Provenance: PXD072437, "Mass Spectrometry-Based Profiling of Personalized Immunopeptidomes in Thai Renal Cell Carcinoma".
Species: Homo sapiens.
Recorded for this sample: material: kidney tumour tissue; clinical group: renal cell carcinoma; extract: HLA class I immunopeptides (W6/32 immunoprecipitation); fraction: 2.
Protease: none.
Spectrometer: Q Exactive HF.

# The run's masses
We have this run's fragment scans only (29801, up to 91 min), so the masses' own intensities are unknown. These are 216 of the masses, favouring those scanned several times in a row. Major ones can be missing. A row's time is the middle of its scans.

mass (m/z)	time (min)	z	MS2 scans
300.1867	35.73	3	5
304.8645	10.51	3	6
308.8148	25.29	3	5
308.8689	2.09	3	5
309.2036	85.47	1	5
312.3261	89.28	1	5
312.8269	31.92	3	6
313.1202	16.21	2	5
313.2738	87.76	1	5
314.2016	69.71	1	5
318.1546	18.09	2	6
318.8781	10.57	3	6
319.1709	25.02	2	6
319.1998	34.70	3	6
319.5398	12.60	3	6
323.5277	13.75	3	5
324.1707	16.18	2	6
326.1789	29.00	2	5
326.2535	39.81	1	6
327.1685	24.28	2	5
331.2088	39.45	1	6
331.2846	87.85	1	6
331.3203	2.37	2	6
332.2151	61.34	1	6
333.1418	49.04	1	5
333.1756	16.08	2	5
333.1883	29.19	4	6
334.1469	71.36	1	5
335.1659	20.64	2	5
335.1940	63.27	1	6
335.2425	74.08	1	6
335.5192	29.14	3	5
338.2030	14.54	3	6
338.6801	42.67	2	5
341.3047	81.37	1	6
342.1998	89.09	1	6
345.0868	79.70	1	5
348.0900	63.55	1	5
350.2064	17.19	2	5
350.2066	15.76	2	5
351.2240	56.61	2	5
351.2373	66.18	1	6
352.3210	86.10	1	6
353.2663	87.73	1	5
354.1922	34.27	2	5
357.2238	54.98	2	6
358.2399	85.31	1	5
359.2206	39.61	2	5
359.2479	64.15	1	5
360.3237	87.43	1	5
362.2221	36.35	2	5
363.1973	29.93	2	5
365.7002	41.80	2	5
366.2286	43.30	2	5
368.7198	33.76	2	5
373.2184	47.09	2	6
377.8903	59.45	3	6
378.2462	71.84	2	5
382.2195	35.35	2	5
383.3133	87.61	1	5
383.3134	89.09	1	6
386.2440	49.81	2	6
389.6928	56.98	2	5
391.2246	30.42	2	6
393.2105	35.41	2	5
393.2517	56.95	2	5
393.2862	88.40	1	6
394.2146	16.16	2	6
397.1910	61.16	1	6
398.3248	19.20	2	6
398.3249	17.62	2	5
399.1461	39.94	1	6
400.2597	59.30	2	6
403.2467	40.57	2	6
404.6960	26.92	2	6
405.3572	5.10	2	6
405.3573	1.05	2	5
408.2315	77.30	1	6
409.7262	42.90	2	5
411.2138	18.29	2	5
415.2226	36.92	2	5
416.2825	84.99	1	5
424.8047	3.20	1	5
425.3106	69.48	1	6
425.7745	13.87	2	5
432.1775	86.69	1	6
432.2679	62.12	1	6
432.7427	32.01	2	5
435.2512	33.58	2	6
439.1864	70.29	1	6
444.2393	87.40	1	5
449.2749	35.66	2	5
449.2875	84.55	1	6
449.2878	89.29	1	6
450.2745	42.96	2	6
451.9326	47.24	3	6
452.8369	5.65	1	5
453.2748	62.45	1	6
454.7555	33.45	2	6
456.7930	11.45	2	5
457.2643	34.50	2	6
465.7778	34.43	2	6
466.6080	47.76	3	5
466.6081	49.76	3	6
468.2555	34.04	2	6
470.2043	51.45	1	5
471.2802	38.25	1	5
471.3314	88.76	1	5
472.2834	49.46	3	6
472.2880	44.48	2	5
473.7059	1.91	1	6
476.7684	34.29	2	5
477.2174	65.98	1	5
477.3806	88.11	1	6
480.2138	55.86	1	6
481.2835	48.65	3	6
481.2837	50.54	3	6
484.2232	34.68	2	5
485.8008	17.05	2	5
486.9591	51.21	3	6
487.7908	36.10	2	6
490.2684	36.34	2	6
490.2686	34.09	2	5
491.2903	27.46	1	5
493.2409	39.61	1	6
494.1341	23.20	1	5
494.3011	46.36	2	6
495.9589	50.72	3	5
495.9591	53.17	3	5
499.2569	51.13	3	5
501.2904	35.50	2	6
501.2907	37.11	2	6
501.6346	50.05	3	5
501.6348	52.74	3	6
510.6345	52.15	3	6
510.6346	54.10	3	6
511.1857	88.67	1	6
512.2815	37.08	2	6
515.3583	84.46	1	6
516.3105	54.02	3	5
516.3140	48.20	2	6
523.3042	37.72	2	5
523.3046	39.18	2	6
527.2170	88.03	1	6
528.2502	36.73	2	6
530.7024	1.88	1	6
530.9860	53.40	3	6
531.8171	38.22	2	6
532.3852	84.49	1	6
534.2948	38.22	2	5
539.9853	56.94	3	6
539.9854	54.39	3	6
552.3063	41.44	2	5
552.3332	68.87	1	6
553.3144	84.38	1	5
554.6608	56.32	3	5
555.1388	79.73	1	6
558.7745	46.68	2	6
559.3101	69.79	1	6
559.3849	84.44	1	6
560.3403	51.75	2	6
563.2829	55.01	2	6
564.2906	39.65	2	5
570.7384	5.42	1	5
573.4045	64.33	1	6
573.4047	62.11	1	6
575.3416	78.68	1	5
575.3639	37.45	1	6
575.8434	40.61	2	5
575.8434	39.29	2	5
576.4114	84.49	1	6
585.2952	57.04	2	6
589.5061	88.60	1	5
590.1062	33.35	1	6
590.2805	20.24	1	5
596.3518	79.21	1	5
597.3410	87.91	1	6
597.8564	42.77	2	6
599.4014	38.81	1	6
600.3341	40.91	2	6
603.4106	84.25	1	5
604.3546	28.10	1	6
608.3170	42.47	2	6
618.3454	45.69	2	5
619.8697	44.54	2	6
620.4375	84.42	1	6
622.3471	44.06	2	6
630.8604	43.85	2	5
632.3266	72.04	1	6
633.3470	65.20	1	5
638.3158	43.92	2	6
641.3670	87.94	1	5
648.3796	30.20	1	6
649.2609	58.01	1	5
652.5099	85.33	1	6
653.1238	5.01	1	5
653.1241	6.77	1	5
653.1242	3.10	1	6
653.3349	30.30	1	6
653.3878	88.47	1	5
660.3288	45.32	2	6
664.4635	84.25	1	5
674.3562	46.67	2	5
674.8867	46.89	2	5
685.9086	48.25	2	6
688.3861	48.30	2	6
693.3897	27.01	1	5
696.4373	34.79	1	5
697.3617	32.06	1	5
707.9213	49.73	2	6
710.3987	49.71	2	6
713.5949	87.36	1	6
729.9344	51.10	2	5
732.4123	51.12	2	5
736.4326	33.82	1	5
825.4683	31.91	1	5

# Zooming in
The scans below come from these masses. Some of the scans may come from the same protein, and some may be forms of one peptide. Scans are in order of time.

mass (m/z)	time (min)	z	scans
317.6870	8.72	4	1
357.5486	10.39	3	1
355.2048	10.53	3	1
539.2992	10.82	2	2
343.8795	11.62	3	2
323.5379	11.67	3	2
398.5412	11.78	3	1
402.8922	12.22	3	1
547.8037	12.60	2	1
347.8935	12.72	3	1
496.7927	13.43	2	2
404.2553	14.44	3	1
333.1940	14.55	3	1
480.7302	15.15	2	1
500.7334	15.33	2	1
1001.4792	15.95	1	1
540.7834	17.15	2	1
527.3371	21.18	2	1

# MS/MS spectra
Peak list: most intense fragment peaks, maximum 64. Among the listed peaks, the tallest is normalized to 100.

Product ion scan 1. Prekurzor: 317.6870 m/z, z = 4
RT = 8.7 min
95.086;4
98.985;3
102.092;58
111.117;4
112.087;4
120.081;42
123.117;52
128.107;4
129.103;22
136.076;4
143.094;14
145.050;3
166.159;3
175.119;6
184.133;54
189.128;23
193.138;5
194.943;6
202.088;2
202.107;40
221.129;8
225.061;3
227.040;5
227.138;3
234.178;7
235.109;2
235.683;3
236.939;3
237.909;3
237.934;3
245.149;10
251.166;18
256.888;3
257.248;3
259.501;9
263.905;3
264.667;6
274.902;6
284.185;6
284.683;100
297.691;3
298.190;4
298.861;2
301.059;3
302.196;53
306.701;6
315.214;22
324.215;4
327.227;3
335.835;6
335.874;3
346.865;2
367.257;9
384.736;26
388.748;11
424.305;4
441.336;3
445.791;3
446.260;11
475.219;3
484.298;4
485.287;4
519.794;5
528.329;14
Suggested sequence: KTFDFKGLRR 0.99
Annotation: [(112.09, "imm(R-NH3)"), (120.08, "imm(F)"), (175.12, "y_1"), (251.17, "y_4^2+"), (259.50, "y_6^3+"), (306.70, "y_5-NH3^2+"), (315.21, "y_5^2+"), (346.87, "y_8^3+"), (388.75, "y_6^2+"), (446.26, "y_7^2+"), (475.22, "b_4-NH3"), (484.30, "y_4-NH3"), (519.79, "y_8^2+")]

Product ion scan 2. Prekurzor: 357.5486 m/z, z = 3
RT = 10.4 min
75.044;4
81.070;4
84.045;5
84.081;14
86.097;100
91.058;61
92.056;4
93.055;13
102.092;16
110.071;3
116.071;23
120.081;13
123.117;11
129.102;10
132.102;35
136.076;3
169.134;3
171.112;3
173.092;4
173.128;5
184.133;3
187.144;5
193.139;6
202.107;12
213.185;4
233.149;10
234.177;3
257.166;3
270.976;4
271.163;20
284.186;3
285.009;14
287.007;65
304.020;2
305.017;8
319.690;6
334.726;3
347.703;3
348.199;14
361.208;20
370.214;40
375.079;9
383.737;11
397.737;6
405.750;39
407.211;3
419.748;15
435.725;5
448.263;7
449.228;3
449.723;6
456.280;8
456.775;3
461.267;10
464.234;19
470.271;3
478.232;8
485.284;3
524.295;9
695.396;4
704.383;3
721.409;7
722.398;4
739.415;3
Suggested sequence: RRVEPTVTI 0.98
Annotation: [(84.05, "imm(E-H2O)"), (86.10, "imm(L/I)"), (132.10, "y_1"), (233.15, "y_2"), (271.16, "b_4^2+"), (319.69, "b_5^2+"), (361.21, "b_6-H2O^2+"), (370.21, "b_6^2+"), (419.75, "b_7^2+"), (461.27, "b_8-H2O^2+"), (470.27, "b_8^2+"), (524.30, "b_4-NH3"), (721.41, "b_6-H2O"), (722.40, "b_6-NH3"), (739.42, "b_6")]

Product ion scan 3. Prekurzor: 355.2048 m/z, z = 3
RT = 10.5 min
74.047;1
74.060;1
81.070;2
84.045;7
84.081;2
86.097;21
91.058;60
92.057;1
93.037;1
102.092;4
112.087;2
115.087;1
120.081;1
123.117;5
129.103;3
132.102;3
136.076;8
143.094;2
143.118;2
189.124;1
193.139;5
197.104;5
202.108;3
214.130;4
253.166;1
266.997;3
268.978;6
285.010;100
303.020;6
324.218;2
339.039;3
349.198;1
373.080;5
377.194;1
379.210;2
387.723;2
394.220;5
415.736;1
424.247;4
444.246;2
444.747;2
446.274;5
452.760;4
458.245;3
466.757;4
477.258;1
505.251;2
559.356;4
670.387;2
Suggested sequence: GRYQIRTGL 0.99
Annotation: [(74.06, "imm(T)"), (84.05, "imm(Q-NH3)"), (86.10, "imm(L/I)"), (112.09, "imm(R-NH3)"), (132.10, "y_1"), (136.08, "imm(Y)"), (189.12, "y_2"), (197.10, "b_2-NH3"), (214.13, "b_2"), (349.20, "p-H2O^3+"), (377.19, "b_3"), (379.21, "b_6-NH3^2+"), (387.72, "b_6^2+"), (446.27, "y_4"), (458.25, "b_8-NH3^2+"), (466.76, "b_8^2+"), (477.26, "a_4"), (505.25, "b_4"), (559.36, "y_5"), (670.39, "y_6-NH3")]

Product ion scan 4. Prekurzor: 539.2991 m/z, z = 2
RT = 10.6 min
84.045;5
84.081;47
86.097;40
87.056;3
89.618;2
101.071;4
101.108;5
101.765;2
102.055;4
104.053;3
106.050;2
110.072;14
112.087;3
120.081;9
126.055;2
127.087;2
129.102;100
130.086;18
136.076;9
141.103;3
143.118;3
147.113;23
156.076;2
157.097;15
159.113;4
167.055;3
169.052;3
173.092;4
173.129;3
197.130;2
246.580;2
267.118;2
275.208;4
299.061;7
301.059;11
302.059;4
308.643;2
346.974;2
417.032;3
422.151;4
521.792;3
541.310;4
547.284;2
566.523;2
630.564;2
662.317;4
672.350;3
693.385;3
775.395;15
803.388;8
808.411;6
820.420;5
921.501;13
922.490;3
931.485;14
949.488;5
Suggested sequence: GVLDRMMKK 0.99
Annotation: [(84.08, "imm(K-NH3)"), (86.10, "imm(L/I)"), (101.11, "imm(K)"), (104.05, "imm(M)"), (112.09, "imm(R-NH3)"), (129.10, "a_2"), (130.09, "y_1-NH3"), (147.11, "y_1"), (157.10, "b_2"), (275.21, "y_2"), (541.31, "b_5"), (547.28, "internal RMMK"), (672.35, "b_6"), (693.39, "y_5"), (775.40, "a_7"), (803.39, "b_7"), (808.41, "y_6"), (921.50, "y_7"), (931.49, "b_8")]

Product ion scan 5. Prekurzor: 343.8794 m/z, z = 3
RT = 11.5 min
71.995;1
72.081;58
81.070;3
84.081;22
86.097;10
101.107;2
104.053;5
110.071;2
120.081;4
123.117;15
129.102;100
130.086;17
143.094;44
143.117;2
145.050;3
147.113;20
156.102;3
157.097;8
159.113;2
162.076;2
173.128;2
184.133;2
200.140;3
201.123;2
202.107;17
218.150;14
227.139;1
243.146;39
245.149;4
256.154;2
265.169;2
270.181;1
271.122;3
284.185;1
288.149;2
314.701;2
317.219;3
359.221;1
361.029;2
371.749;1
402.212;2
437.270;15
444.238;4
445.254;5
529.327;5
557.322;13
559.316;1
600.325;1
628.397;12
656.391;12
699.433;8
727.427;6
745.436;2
Suggested sequence: GVMRVGLVAK 0.99
Annotation: [(72.08, "imm(V)"), (84.08, "imm(K-NH3)"), (86.10, "imm(L/I)"), (101.11, "imm(K)"), (104.05, "imm(M)"), (129.10, "a_2"), (130.09, "y_1-NH3"), (147.11, "y_1"), (157.10, "b_2"), (159.11, "y_3^2+"), (200.14, "y_2-H2O"), (201.12, "y_2-NH3"), (218.15, "y_2"), (270.18, "internal VGL"), (288.15, "internal MR"), (317.22, "y_3"), (371.75, "y_7^2+"), (437.27, "y_8^2+"), (444.24, "b_4"), (600.33, "b_6")]

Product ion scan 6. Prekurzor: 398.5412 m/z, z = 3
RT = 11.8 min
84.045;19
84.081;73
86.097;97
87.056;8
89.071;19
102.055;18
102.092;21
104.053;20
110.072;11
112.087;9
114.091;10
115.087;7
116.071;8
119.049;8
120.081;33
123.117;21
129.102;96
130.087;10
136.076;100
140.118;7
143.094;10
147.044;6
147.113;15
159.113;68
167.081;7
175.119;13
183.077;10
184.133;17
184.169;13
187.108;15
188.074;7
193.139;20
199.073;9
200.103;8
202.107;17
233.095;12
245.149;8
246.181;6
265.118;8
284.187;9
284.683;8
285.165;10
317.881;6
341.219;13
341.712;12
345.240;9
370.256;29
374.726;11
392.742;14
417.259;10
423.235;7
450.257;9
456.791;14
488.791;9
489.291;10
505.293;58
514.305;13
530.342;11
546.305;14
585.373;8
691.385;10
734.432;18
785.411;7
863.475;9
Suggested sequence: AQMEGFLNRK 0.99
Annotation: [(84.05, "imm(E-H2O)"), (84.08, "imm(K-NH3)"), (86.10, "imm(L/I)"), (87.06, "imm(N)"), (102.06, "imm(E)"), (104.05, "imm(M)"), (112.09, "imm(R-NH3)"), (120.08, "imm(F)"), (129.10, "y_1-H2O"), (130.09, "y_1-NH3"), (147.11, "y_1"), (183.08, "b_2-NH3"), (200.10, "b_2"), (417.26, "y_3"), (423.24, "y_7-H2O^2+"), (530.34, "y_4"), (734.43, "y_6"), (863.48, "y_7")]

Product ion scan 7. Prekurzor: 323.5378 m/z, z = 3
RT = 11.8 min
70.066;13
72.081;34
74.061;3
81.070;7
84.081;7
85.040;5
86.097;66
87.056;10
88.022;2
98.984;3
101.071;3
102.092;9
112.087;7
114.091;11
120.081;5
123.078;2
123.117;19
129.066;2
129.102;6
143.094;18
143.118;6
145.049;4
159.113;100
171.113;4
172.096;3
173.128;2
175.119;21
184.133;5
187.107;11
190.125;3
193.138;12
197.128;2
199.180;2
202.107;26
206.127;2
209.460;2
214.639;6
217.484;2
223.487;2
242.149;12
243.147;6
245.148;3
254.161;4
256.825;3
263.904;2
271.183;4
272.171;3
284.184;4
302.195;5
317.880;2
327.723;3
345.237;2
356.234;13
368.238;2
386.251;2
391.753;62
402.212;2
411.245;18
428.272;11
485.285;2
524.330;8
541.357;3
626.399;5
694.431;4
Suggested sequence: SVAGLLPRR 0.99
Annotation: [(70.07, "imm(P)"), (72.08, "imm(V)"), (86.10, "imm(L/I)"), (101.07, "internal AG-CO"), (112.09, "imm(R-NH3)"), (129.07, "internal AG"), (143.12, "internal VA-CO"), (159.11, "a_2"), (171.11, "internal VA"), (175.12, "y_1"), (187.11, "b_2"), (206.13, "y_3-NH3^2+"), (214.64, "y_3^2+"), (242.15, "internal AGL"), (254.16, "internal PR"), (271.18, "y_4^2+"), (327.72, "y_5^2+"), (356.23, "y_6^2+"), (391.75, "y_7^2+"), (411.25, "y_3-NH3"), (428.27, "y_3"), (524.33, "y_4-NH3"), (541.36, "y_4"), (694.43, "y_6-NH3")]

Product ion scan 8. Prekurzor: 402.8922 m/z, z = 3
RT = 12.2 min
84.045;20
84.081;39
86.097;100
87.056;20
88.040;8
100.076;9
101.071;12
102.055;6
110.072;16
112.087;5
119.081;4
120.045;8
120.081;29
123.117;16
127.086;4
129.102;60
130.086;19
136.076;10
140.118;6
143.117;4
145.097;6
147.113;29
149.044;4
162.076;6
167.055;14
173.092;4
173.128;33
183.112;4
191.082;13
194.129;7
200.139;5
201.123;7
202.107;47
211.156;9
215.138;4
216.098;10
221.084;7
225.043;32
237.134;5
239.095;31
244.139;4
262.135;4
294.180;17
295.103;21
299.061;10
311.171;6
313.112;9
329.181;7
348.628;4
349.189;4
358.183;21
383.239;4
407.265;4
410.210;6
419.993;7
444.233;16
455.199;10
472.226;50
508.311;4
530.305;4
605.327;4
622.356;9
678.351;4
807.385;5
Suggested sequence: RSNNINTLFK 0.99
Annotation: [(84.08, "imm(K-NH3)"), (86.10, "imm(L/I)"), (87.06, "imm(N)"), (112.09, "imm(R-NH3)"), (120.08, "imm(F)"), (129.10, "y_1-H2O"), (130.09, "y_1-NH3"), (147.11, "y_1"), (244.14, "b_2"), (294.18, "y_2"), (311.17, "internal INT-H2O"), (329.18, "internal INT"), (358.18, "b_3"), (407.27, "y_3"), (444.23, "a_4"), (455.20, "b_4-NH3"), (472.23, "b_4"), (508.31, "y_4"), (605.33, "y_5-NH3"), (622.36, "y_5")]

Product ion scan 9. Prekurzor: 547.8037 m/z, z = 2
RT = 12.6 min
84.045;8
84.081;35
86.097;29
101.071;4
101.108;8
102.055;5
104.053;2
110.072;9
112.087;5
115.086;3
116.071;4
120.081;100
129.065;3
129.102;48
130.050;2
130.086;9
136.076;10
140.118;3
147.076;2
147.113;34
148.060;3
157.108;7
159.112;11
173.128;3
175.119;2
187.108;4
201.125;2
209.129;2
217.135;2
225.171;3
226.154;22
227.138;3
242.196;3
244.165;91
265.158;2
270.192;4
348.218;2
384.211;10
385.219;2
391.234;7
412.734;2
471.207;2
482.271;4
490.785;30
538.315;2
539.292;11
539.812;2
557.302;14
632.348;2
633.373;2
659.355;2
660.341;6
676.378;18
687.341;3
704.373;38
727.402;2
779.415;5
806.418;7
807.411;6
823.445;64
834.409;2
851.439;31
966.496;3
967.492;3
Suggested sequence: RTTPTFFPK 0.95
Annotation: [(84.08, "imm(K-NH3)"), (101.11, "imm(K)"), (112.09, "imm(R-NH3)"), (120.08, "imm(F)"), (129.10, "y_1-H2O"), (130.09, "y_1-NH3"), (147.11, "y_1"), (226.15, "y_2-H2O"), (227.14, "y_2-NH3"), (244.17, "y_2"), (391.23, "y_3"), (539.29, "p-NH3^2+"), (557.30, "b_5"), (676.38, "a_6"), (687.34, "b_6-NH3"), (704.37, "b_6"), (823.45, "a_7"), (834.41, "b_7-NH3"), (851.44, "b_7")]

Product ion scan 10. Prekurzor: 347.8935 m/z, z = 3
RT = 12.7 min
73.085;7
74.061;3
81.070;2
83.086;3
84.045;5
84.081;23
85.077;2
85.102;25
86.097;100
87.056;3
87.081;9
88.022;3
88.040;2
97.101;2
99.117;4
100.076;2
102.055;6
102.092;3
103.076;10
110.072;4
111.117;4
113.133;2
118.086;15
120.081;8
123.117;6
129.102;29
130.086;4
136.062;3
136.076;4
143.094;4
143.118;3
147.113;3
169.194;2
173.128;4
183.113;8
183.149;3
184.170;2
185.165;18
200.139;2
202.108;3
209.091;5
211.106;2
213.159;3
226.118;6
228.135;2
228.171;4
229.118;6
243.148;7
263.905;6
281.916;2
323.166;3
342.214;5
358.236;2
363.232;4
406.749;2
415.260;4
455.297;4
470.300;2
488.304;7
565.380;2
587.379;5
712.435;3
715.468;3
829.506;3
Suggested sequence: VINKVKLEV 0.98
Annotation: [(84.05, "imm(E-H2O)"), (84.08, "imm(K-NH3)"), (86.10, "imm(L/I)"), (87.06, "imm(N)"), (100.08, "y_1-H2O"), (102.06, "imm(E)"), (118.09, "y_1"), (185.17, "a_2"), (200.14, "internal IN-CO"), (213.16, "b_2"), (228.14, "internal IN"), (228.17, "internal KV"), (229.12, "y_2-H2O"), (342.21, "p-NH3^3+"), (358.24, "y_6^2+"), (406.75, "y_7-NH3^2+"), (415.26, "y_7^2+"), (455.30, "b_4"), (470.30, "y_4-H2O"), (488.30, "y_4"), (587.38, "y_5"), (715.47, "y_6"), (829.51, "y_7")]

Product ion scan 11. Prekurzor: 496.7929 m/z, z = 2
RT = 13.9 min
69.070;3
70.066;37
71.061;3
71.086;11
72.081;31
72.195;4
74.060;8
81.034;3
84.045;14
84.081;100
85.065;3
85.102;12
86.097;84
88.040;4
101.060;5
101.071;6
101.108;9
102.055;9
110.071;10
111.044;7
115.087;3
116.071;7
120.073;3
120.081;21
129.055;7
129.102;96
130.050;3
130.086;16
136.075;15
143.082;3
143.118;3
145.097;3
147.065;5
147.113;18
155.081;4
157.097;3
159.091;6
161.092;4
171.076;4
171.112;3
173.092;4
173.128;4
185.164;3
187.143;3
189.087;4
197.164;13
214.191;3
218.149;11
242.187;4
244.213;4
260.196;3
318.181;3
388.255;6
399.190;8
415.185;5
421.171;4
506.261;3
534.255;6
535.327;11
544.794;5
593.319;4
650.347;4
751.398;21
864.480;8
Suggested sequence: KITDFGLAK 0.99
Annotation: [(74.06, "imm(T)"), (84.08, "imm(K-NH3)"), (86.10, "imm(L/I)"), (88.04, "imm(D)"), (101.11, "a_1"), (120.08, "imm(F)"), (129.10, "y_1-H2O"), (130.09, "y_1-NH3"), (147.11, "y_1"), (214.19, "a_2"), (218.15, "y_2"), (242.19, "b_2"), (318.18, "internal FGL"), (388.26, "y_4"), (421.17, "internal TDFG"), (535.33, "y_5"), (650.35, "y_6"), (751.40, "y_7"), (864.48, "y_8")]

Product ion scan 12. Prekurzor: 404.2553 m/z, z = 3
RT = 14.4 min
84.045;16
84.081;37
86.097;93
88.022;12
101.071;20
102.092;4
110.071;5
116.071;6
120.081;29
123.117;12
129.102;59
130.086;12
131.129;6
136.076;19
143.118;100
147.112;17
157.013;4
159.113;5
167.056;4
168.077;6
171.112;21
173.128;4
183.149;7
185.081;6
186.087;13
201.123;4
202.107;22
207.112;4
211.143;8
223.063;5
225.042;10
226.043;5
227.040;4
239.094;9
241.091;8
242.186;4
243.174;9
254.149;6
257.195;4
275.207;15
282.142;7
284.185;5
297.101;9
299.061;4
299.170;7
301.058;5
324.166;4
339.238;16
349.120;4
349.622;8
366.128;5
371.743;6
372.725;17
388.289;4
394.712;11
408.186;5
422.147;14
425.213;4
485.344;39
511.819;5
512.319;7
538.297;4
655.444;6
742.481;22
Suggested sequence: AVQGISGLPLKK 0.99
Annotation: [(84.05, "imm(Q-NH3)"), (84.08, "imm(K-NH3)"), (86.10, "imm(L/I)"), (101.07, "imm(Q)"), (129.10, "y_1-H2O"), (130.09, "y_1-NH3"), (143.12, "a_2"), (147.11, "y_1"), (171.11, "b_2"), (173.13, "internal IS-CO"), (183.15, "internal LP-CO"), (186.09, "internal QG"), (201.12, "internal IS"), (211.14, "internal LP"), (242.19, "internal LK"), (243.17, "y_4^2+"), (257.20, "y_2-H2O"), (275.21, "y_2"), (282.14, "b_3-NH3"), (299.17, "b_3"), (339.24, "internal PLK"), (371.74, "y_7^2+"), (388.29, "y_3"), (485.34, "y_4"), (511.82, "y_10-H2O^2+"), (512.32, "y_10-NH3^2+"), (538.30, "b_6-H2O"), (655.44, "y_6"), (742.48, "y_7")]

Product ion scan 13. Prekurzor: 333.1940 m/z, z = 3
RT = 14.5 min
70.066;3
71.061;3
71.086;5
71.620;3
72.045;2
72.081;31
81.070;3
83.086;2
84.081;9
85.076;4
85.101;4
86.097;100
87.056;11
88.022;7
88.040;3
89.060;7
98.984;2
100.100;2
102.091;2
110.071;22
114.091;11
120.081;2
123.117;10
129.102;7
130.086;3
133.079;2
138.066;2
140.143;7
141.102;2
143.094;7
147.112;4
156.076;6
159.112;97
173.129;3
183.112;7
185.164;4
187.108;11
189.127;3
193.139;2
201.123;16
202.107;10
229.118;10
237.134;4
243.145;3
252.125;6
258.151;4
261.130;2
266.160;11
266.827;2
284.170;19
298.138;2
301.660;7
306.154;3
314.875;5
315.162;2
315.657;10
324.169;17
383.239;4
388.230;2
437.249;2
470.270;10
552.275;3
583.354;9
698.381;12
Suggested sequence: SVLDLSVHK 0.99
Annotation: [(72.08, "imm(V)"), (84.08, "imm(K-NH3)"), (86.10, "imm(L/I)"), (88.04, "imm(D)"), (110.07, "imm(H)"), (129.10, "y_1-H2O"), (130.09, "y_1-NH3"), (147.11, "y_1"), (159.11, "a_2"), (173.13, "internal LS-CO"), (183.11, "internal LS-H2O"), (187.11, "b_2"), (201.12, "internal LS"), (229.12, "internal LD"), (237.13, "internal VH"), (266.16, "y_2-H2O"), (284.17, "y_2"), (383.24, "y_3"), (437.25, "internal LSVH"), (470.27, "y_4"), (583.35, "y_5"), (698.38, "y_6")]

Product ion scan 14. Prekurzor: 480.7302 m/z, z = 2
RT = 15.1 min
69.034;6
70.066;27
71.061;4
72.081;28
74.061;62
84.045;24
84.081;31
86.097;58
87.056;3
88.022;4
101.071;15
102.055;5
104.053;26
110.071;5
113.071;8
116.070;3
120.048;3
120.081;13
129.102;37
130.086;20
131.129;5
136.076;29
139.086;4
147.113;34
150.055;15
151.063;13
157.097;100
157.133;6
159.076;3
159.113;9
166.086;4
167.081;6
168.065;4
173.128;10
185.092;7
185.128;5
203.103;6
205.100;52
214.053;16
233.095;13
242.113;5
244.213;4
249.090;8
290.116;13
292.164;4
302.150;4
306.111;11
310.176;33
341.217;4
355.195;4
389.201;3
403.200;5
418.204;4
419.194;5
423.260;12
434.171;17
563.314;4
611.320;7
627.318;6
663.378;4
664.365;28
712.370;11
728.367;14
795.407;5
Suggested sequence: TMTGM(ox)LYK 0.95; TM(ox)TGMLYK 0.05
Annotation, taking the likeliest candidate: [(74.06, "a_1"), (84.08, "imm(K-NH3)"), (86.10, "imm(L/I)"), (104.05, "imm(M)"), (129.10, "y_1-H2O"), (130.09, "y_1-NH3"), (136.08, "imm(Y)"), (147.11, "y_1"), (205.10, "a_2"), (233.10, "b_2"), (290.12, "internal MTG"), (292.16, "y_2-H2O"), (306.11, "internal TGM(ox)"), (310.18, "y_2"), (419.19, "internal TGM(ox)L"), (423.26, "y_3"), (627.32, "y_5"), (664.37, "y_6-CH4SO"), (728.37, "y_6"), (795.41, "y_7-CH4SO")]

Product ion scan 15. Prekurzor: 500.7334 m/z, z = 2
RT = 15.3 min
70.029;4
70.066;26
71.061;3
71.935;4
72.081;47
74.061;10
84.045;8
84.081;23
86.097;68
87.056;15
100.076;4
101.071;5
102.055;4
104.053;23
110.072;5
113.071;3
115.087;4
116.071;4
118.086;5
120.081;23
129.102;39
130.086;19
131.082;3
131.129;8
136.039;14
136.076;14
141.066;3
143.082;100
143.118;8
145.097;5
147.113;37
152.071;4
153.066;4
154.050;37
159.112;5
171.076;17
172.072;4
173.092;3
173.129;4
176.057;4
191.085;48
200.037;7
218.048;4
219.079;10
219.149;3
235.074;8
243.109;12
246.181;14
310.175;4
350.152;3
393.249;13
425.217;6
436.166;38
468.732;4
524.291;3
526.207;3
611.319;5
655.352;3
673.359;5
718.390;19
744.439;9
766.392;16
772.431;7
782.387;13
Suggested sequence: SMGNAM(ox)FVK 0.65; SM(ox)GNAMFVK 0.35
Annotation, taking the likeliest candidate: [(72.08, "imm(V)"), (84.08, "imm(K-NH3)"), (87.06, "imm(N)"), (104.05, "imm(M)"), (120.08, "imm(F)"), (129.10, "y_1-H2O"), (130.09, "y_1-NH3"), (147.11, "y_1"), (191.09, "a_2"), (219.08, "b_2"), (243.11, "internal GNA"), (246.18, "y_2"), (393.25, "y_3"), (468.73, "p-CH4SO^2+"), (611.32, "y_5"), (718.39, "y_7-CH4SO"), (782.39, "y_7")]

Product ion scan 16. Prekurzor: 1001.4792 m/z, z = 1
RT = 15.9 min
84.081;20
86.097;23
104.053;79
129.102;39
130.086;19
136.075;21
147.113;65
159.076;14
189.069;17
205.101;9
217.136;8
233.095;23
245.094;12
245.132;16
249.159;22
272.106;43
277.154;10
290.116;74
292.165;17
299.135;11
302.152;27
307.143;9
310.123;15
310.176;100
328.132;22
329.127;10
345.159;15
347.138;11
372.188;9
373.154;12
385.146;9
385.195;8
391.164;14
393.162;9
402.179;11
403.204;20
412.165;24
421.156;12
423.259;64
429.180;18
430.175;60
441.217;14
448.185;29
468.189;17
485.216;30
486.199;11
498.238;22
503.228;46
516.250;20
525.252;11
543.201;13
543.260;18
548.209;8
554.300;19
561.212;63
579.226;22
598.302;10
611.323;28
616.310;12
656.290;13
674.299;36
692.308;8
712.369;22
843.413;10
Compared with scan 14, this peptide measures about 41.03 Da heavier. Shared peaks include scan 14's y_1, y_2 and y_3.
Suggested sequence: GTMTGMLYK 0.99
Annotation: [(84.08, "imm(K-NH3)"), (86.10, "imm(L/I)"), (104.05, "imm(M)"), (129.10, "y_1-H2O"), (136.08, "imm(Y)"), (147.11, "y_1"), (159.08, "b_2"), (189.07, "internal GM"), (205.10, "internal TM-CO"), (217.14, "internal ML-CO"), (233.10, "internal TM"), (245.13, "internal ML"), (249.16, "internal LY-CO"), (277.15, "internal LY"), (290.12, "b_3"), (292.17, "y_2-H2O"), (302.15, "internal GML"), (310.18, "y_2"), (373.15, "b_4-H2O"), (391.16, "b_4"), (403.20, "internal TGML"), (421.16, "internal MTGM"), (423.26, "y_3"), (430.18, "b_5-H2O"), (448.19, "b_5"), (554.30, "y_4"), (561.21, "b_6-H2O"), (579.23, "b_6"), (611.32, "y_5"), (674.30, "b_7-H2O"), (692.31, "b_7"), (712.37, "y_6"), (843.41, "y_7")]

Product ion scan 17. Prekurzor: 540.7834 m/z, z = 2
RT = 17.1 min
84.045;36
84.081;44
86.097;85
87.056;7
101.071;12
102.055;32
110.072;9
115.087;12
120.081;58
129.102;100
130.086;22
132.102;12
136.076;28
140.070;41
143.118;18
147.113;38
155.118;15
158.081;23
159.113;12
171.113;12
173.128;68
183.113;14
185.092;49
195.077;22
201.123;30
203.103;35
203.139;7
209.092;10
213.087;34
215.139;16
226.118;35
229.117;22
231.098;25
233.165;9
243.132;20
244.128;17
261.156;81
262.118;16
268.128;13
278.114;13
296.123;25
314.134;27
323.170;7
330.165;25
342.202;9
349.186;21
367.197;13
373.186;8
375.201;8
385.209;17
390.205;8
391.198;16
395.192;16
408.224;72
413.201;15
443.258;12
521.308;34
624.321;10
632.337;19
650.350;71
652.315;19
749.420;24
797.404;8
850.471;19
Suggested sequence: ETTVEIFNK 0.99
Annotation: [(84.05, "imm(E-H2O)"), (84.08, "imm(K-NH3)"), (86.10, "imm(L/I)"), (87.06, "imm(N)"), (102.06, "a_1"), (120.08, "imm(F)"), (129.10, "y_1-H2O"), (130.09, "y_1-NH3"), (147.11, "y_1"), (173.13, "internal TV-CO"), (183.11, "internal TV-H2O"), (201.12, "internal TV"), (203.10, "a_2"), (213.09, "b_2-H2O"), (215.14, "internal EI-CO"), (229.12, "internal VE"), (231.10, "b_2"), (243.13, "internal EI"), (244.13, "y_2-NH3"), (261.16, "y_2"), (262.12, "internal FN"), (314.13, "b_3-H2O"), (330.17, "internal TVE"), (342.20, "internal VEI"), (375.20, "internal IFN"), (390.21, "internal EIF"), (391.20, "y_3-NH3"), (408.22, "y_3"), (413.20, "b_4-H2O"), (521.31, "y_4"), (632.34, "y_5-H2O"), (650.35, "y_5"), (749.42, "y_6"), (850.47, "y_7")]

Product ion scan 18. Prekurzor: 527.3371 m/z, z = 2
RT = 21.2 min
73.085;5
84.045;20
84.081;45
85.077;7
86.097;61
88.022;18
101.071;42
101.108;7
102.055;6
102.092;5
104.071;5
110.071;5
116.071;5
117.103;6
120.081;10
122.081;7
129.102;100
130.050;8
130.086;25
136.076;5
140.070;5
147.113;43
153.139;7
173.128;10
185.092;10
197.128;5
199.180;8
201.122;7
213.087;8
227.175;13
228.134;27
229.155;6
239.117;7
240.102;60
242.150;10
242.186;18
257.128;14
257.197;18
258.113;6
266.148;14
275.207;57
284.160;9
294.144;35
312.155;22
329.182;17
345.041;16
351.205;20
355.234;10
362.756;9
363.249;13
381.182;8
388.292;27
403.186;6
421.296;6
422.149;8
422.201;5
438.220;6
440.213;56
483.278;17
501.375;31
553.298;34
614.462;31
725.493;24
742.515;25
Suggested sequence: (pyro)-QTVQLLIKK 0.99
Annotation: [(84.05, "a_1"), (84.08, "imm(K-NH3)"), (86.10, "imm(L/I)"), (101.07, "imm(Q)"), (101.11, "imm(K)"), (129.10, "y_1-H2O"), (130.09, "y_1-NH3"), (147.11, "y_1"), (173.13, "internal TV-CO"), (185.09, "a_2"), (199.18, "internal LL-CO"), (201.12, "internal TV"), (213.09, "b_2"), (227.18, "internal LL"), (228.13, "internal VQ"), (242.15, "internal QL"), (242.19, "internal IK"), (257.20, "y_2-H2O"), (275.21, "y_2"), (284.16, "a_3"), (294.14, "b_3-H2O"), (312.16, "b_3"), (329.18, "internal TVQ"), (355.23, "internal QLL"), (363.25, "y_6-NH3^2+"), (388.29, "y_3"), (421.30, "y_7^2+"), (422.20, "b_4-H2O"), (440.21, "b_4"), (501.38, "y_4"), (553.30, "b_5"), (614.46, "y_5"), (725.49, "y_6-NH3"), (742.52, "y_6")]

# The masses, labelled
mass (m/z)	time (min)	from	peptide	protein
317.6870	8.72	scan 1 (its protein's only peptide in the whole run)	KTFDFKGLRR	DENND2B (rests on one peptide)
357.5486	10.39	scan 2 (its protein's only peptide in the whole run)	RRVEPTVTI	HLA-DQB1 (rests on one peptide)
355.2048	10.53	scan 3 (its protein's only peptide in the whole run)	GRYQIRTGL	ARSB (rests on one peptide)
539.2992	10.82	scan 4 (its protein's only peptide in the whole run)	GVLDRMMKK	S100A11 (rests on one peptide)
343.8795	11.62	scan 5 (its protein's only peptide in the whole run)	GVMRVGLVAK	ILF3 (rests on one peptide)
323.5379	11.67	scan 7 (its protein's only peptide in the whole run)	SVAGLLPRR	TMEM87B (rests on one peptide)
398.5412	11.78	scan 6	AQMEGFLNRK	SPTBN1
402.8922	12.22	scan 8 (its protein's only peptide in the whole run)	RSNNINTLFK	BBS2 (rests on one peptide)
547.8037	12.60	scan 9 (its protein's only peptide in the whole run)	RTTPTFFPK	GAA (rests on one peptide)
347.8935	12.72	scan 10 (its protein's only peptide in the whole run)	VINKVKLEV	MACF1 (rests on one peptide)
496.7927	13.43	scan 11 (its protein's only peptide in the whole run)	KITDFGLAK	EGFR (rests on one peptide)
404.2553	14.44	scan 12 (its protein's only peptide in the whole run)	AVQGISGLPLKK	TSR1 (rests on one peptide)
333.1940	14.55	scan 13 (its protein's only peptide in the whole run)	SVLDLSVHK	PRDM2 (rests on one peptide)
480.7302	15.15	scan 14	TMTGM(ox)LYK (site uncertain)	TIMM23B (or a close relative)
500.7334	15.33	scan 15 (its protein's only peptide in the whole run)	SMGNAM(ox)FVK (site uncertain)	SERPINA3 (rests on one peptide)
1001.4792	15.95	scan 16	GTMTGMLYK	TIMM23B (or a close relative)
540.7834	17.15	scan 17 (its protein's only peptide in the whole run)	ETTVEIFNK	VPS35 (rests on one peptide)
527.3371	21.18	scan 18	(pyro)-QTVQLLIKK	SPTBN1

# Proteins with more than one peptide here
- Scans 6 and 18: 2 peptides of Spectrin beta chain, non-erythrocytic 1 (SPTBN1, Q01082). These scans cover residues 1518-1526 and 2198-2207 of its 2364 residues.
- Scans 14 and 16: 2 peptides of Mitochondrial import inner membrane translocase subunit Tim23B (TIMM23B, Q5SRD1). These scans cover residues 161-169 of its 188 residues. Each could also come from a close relative.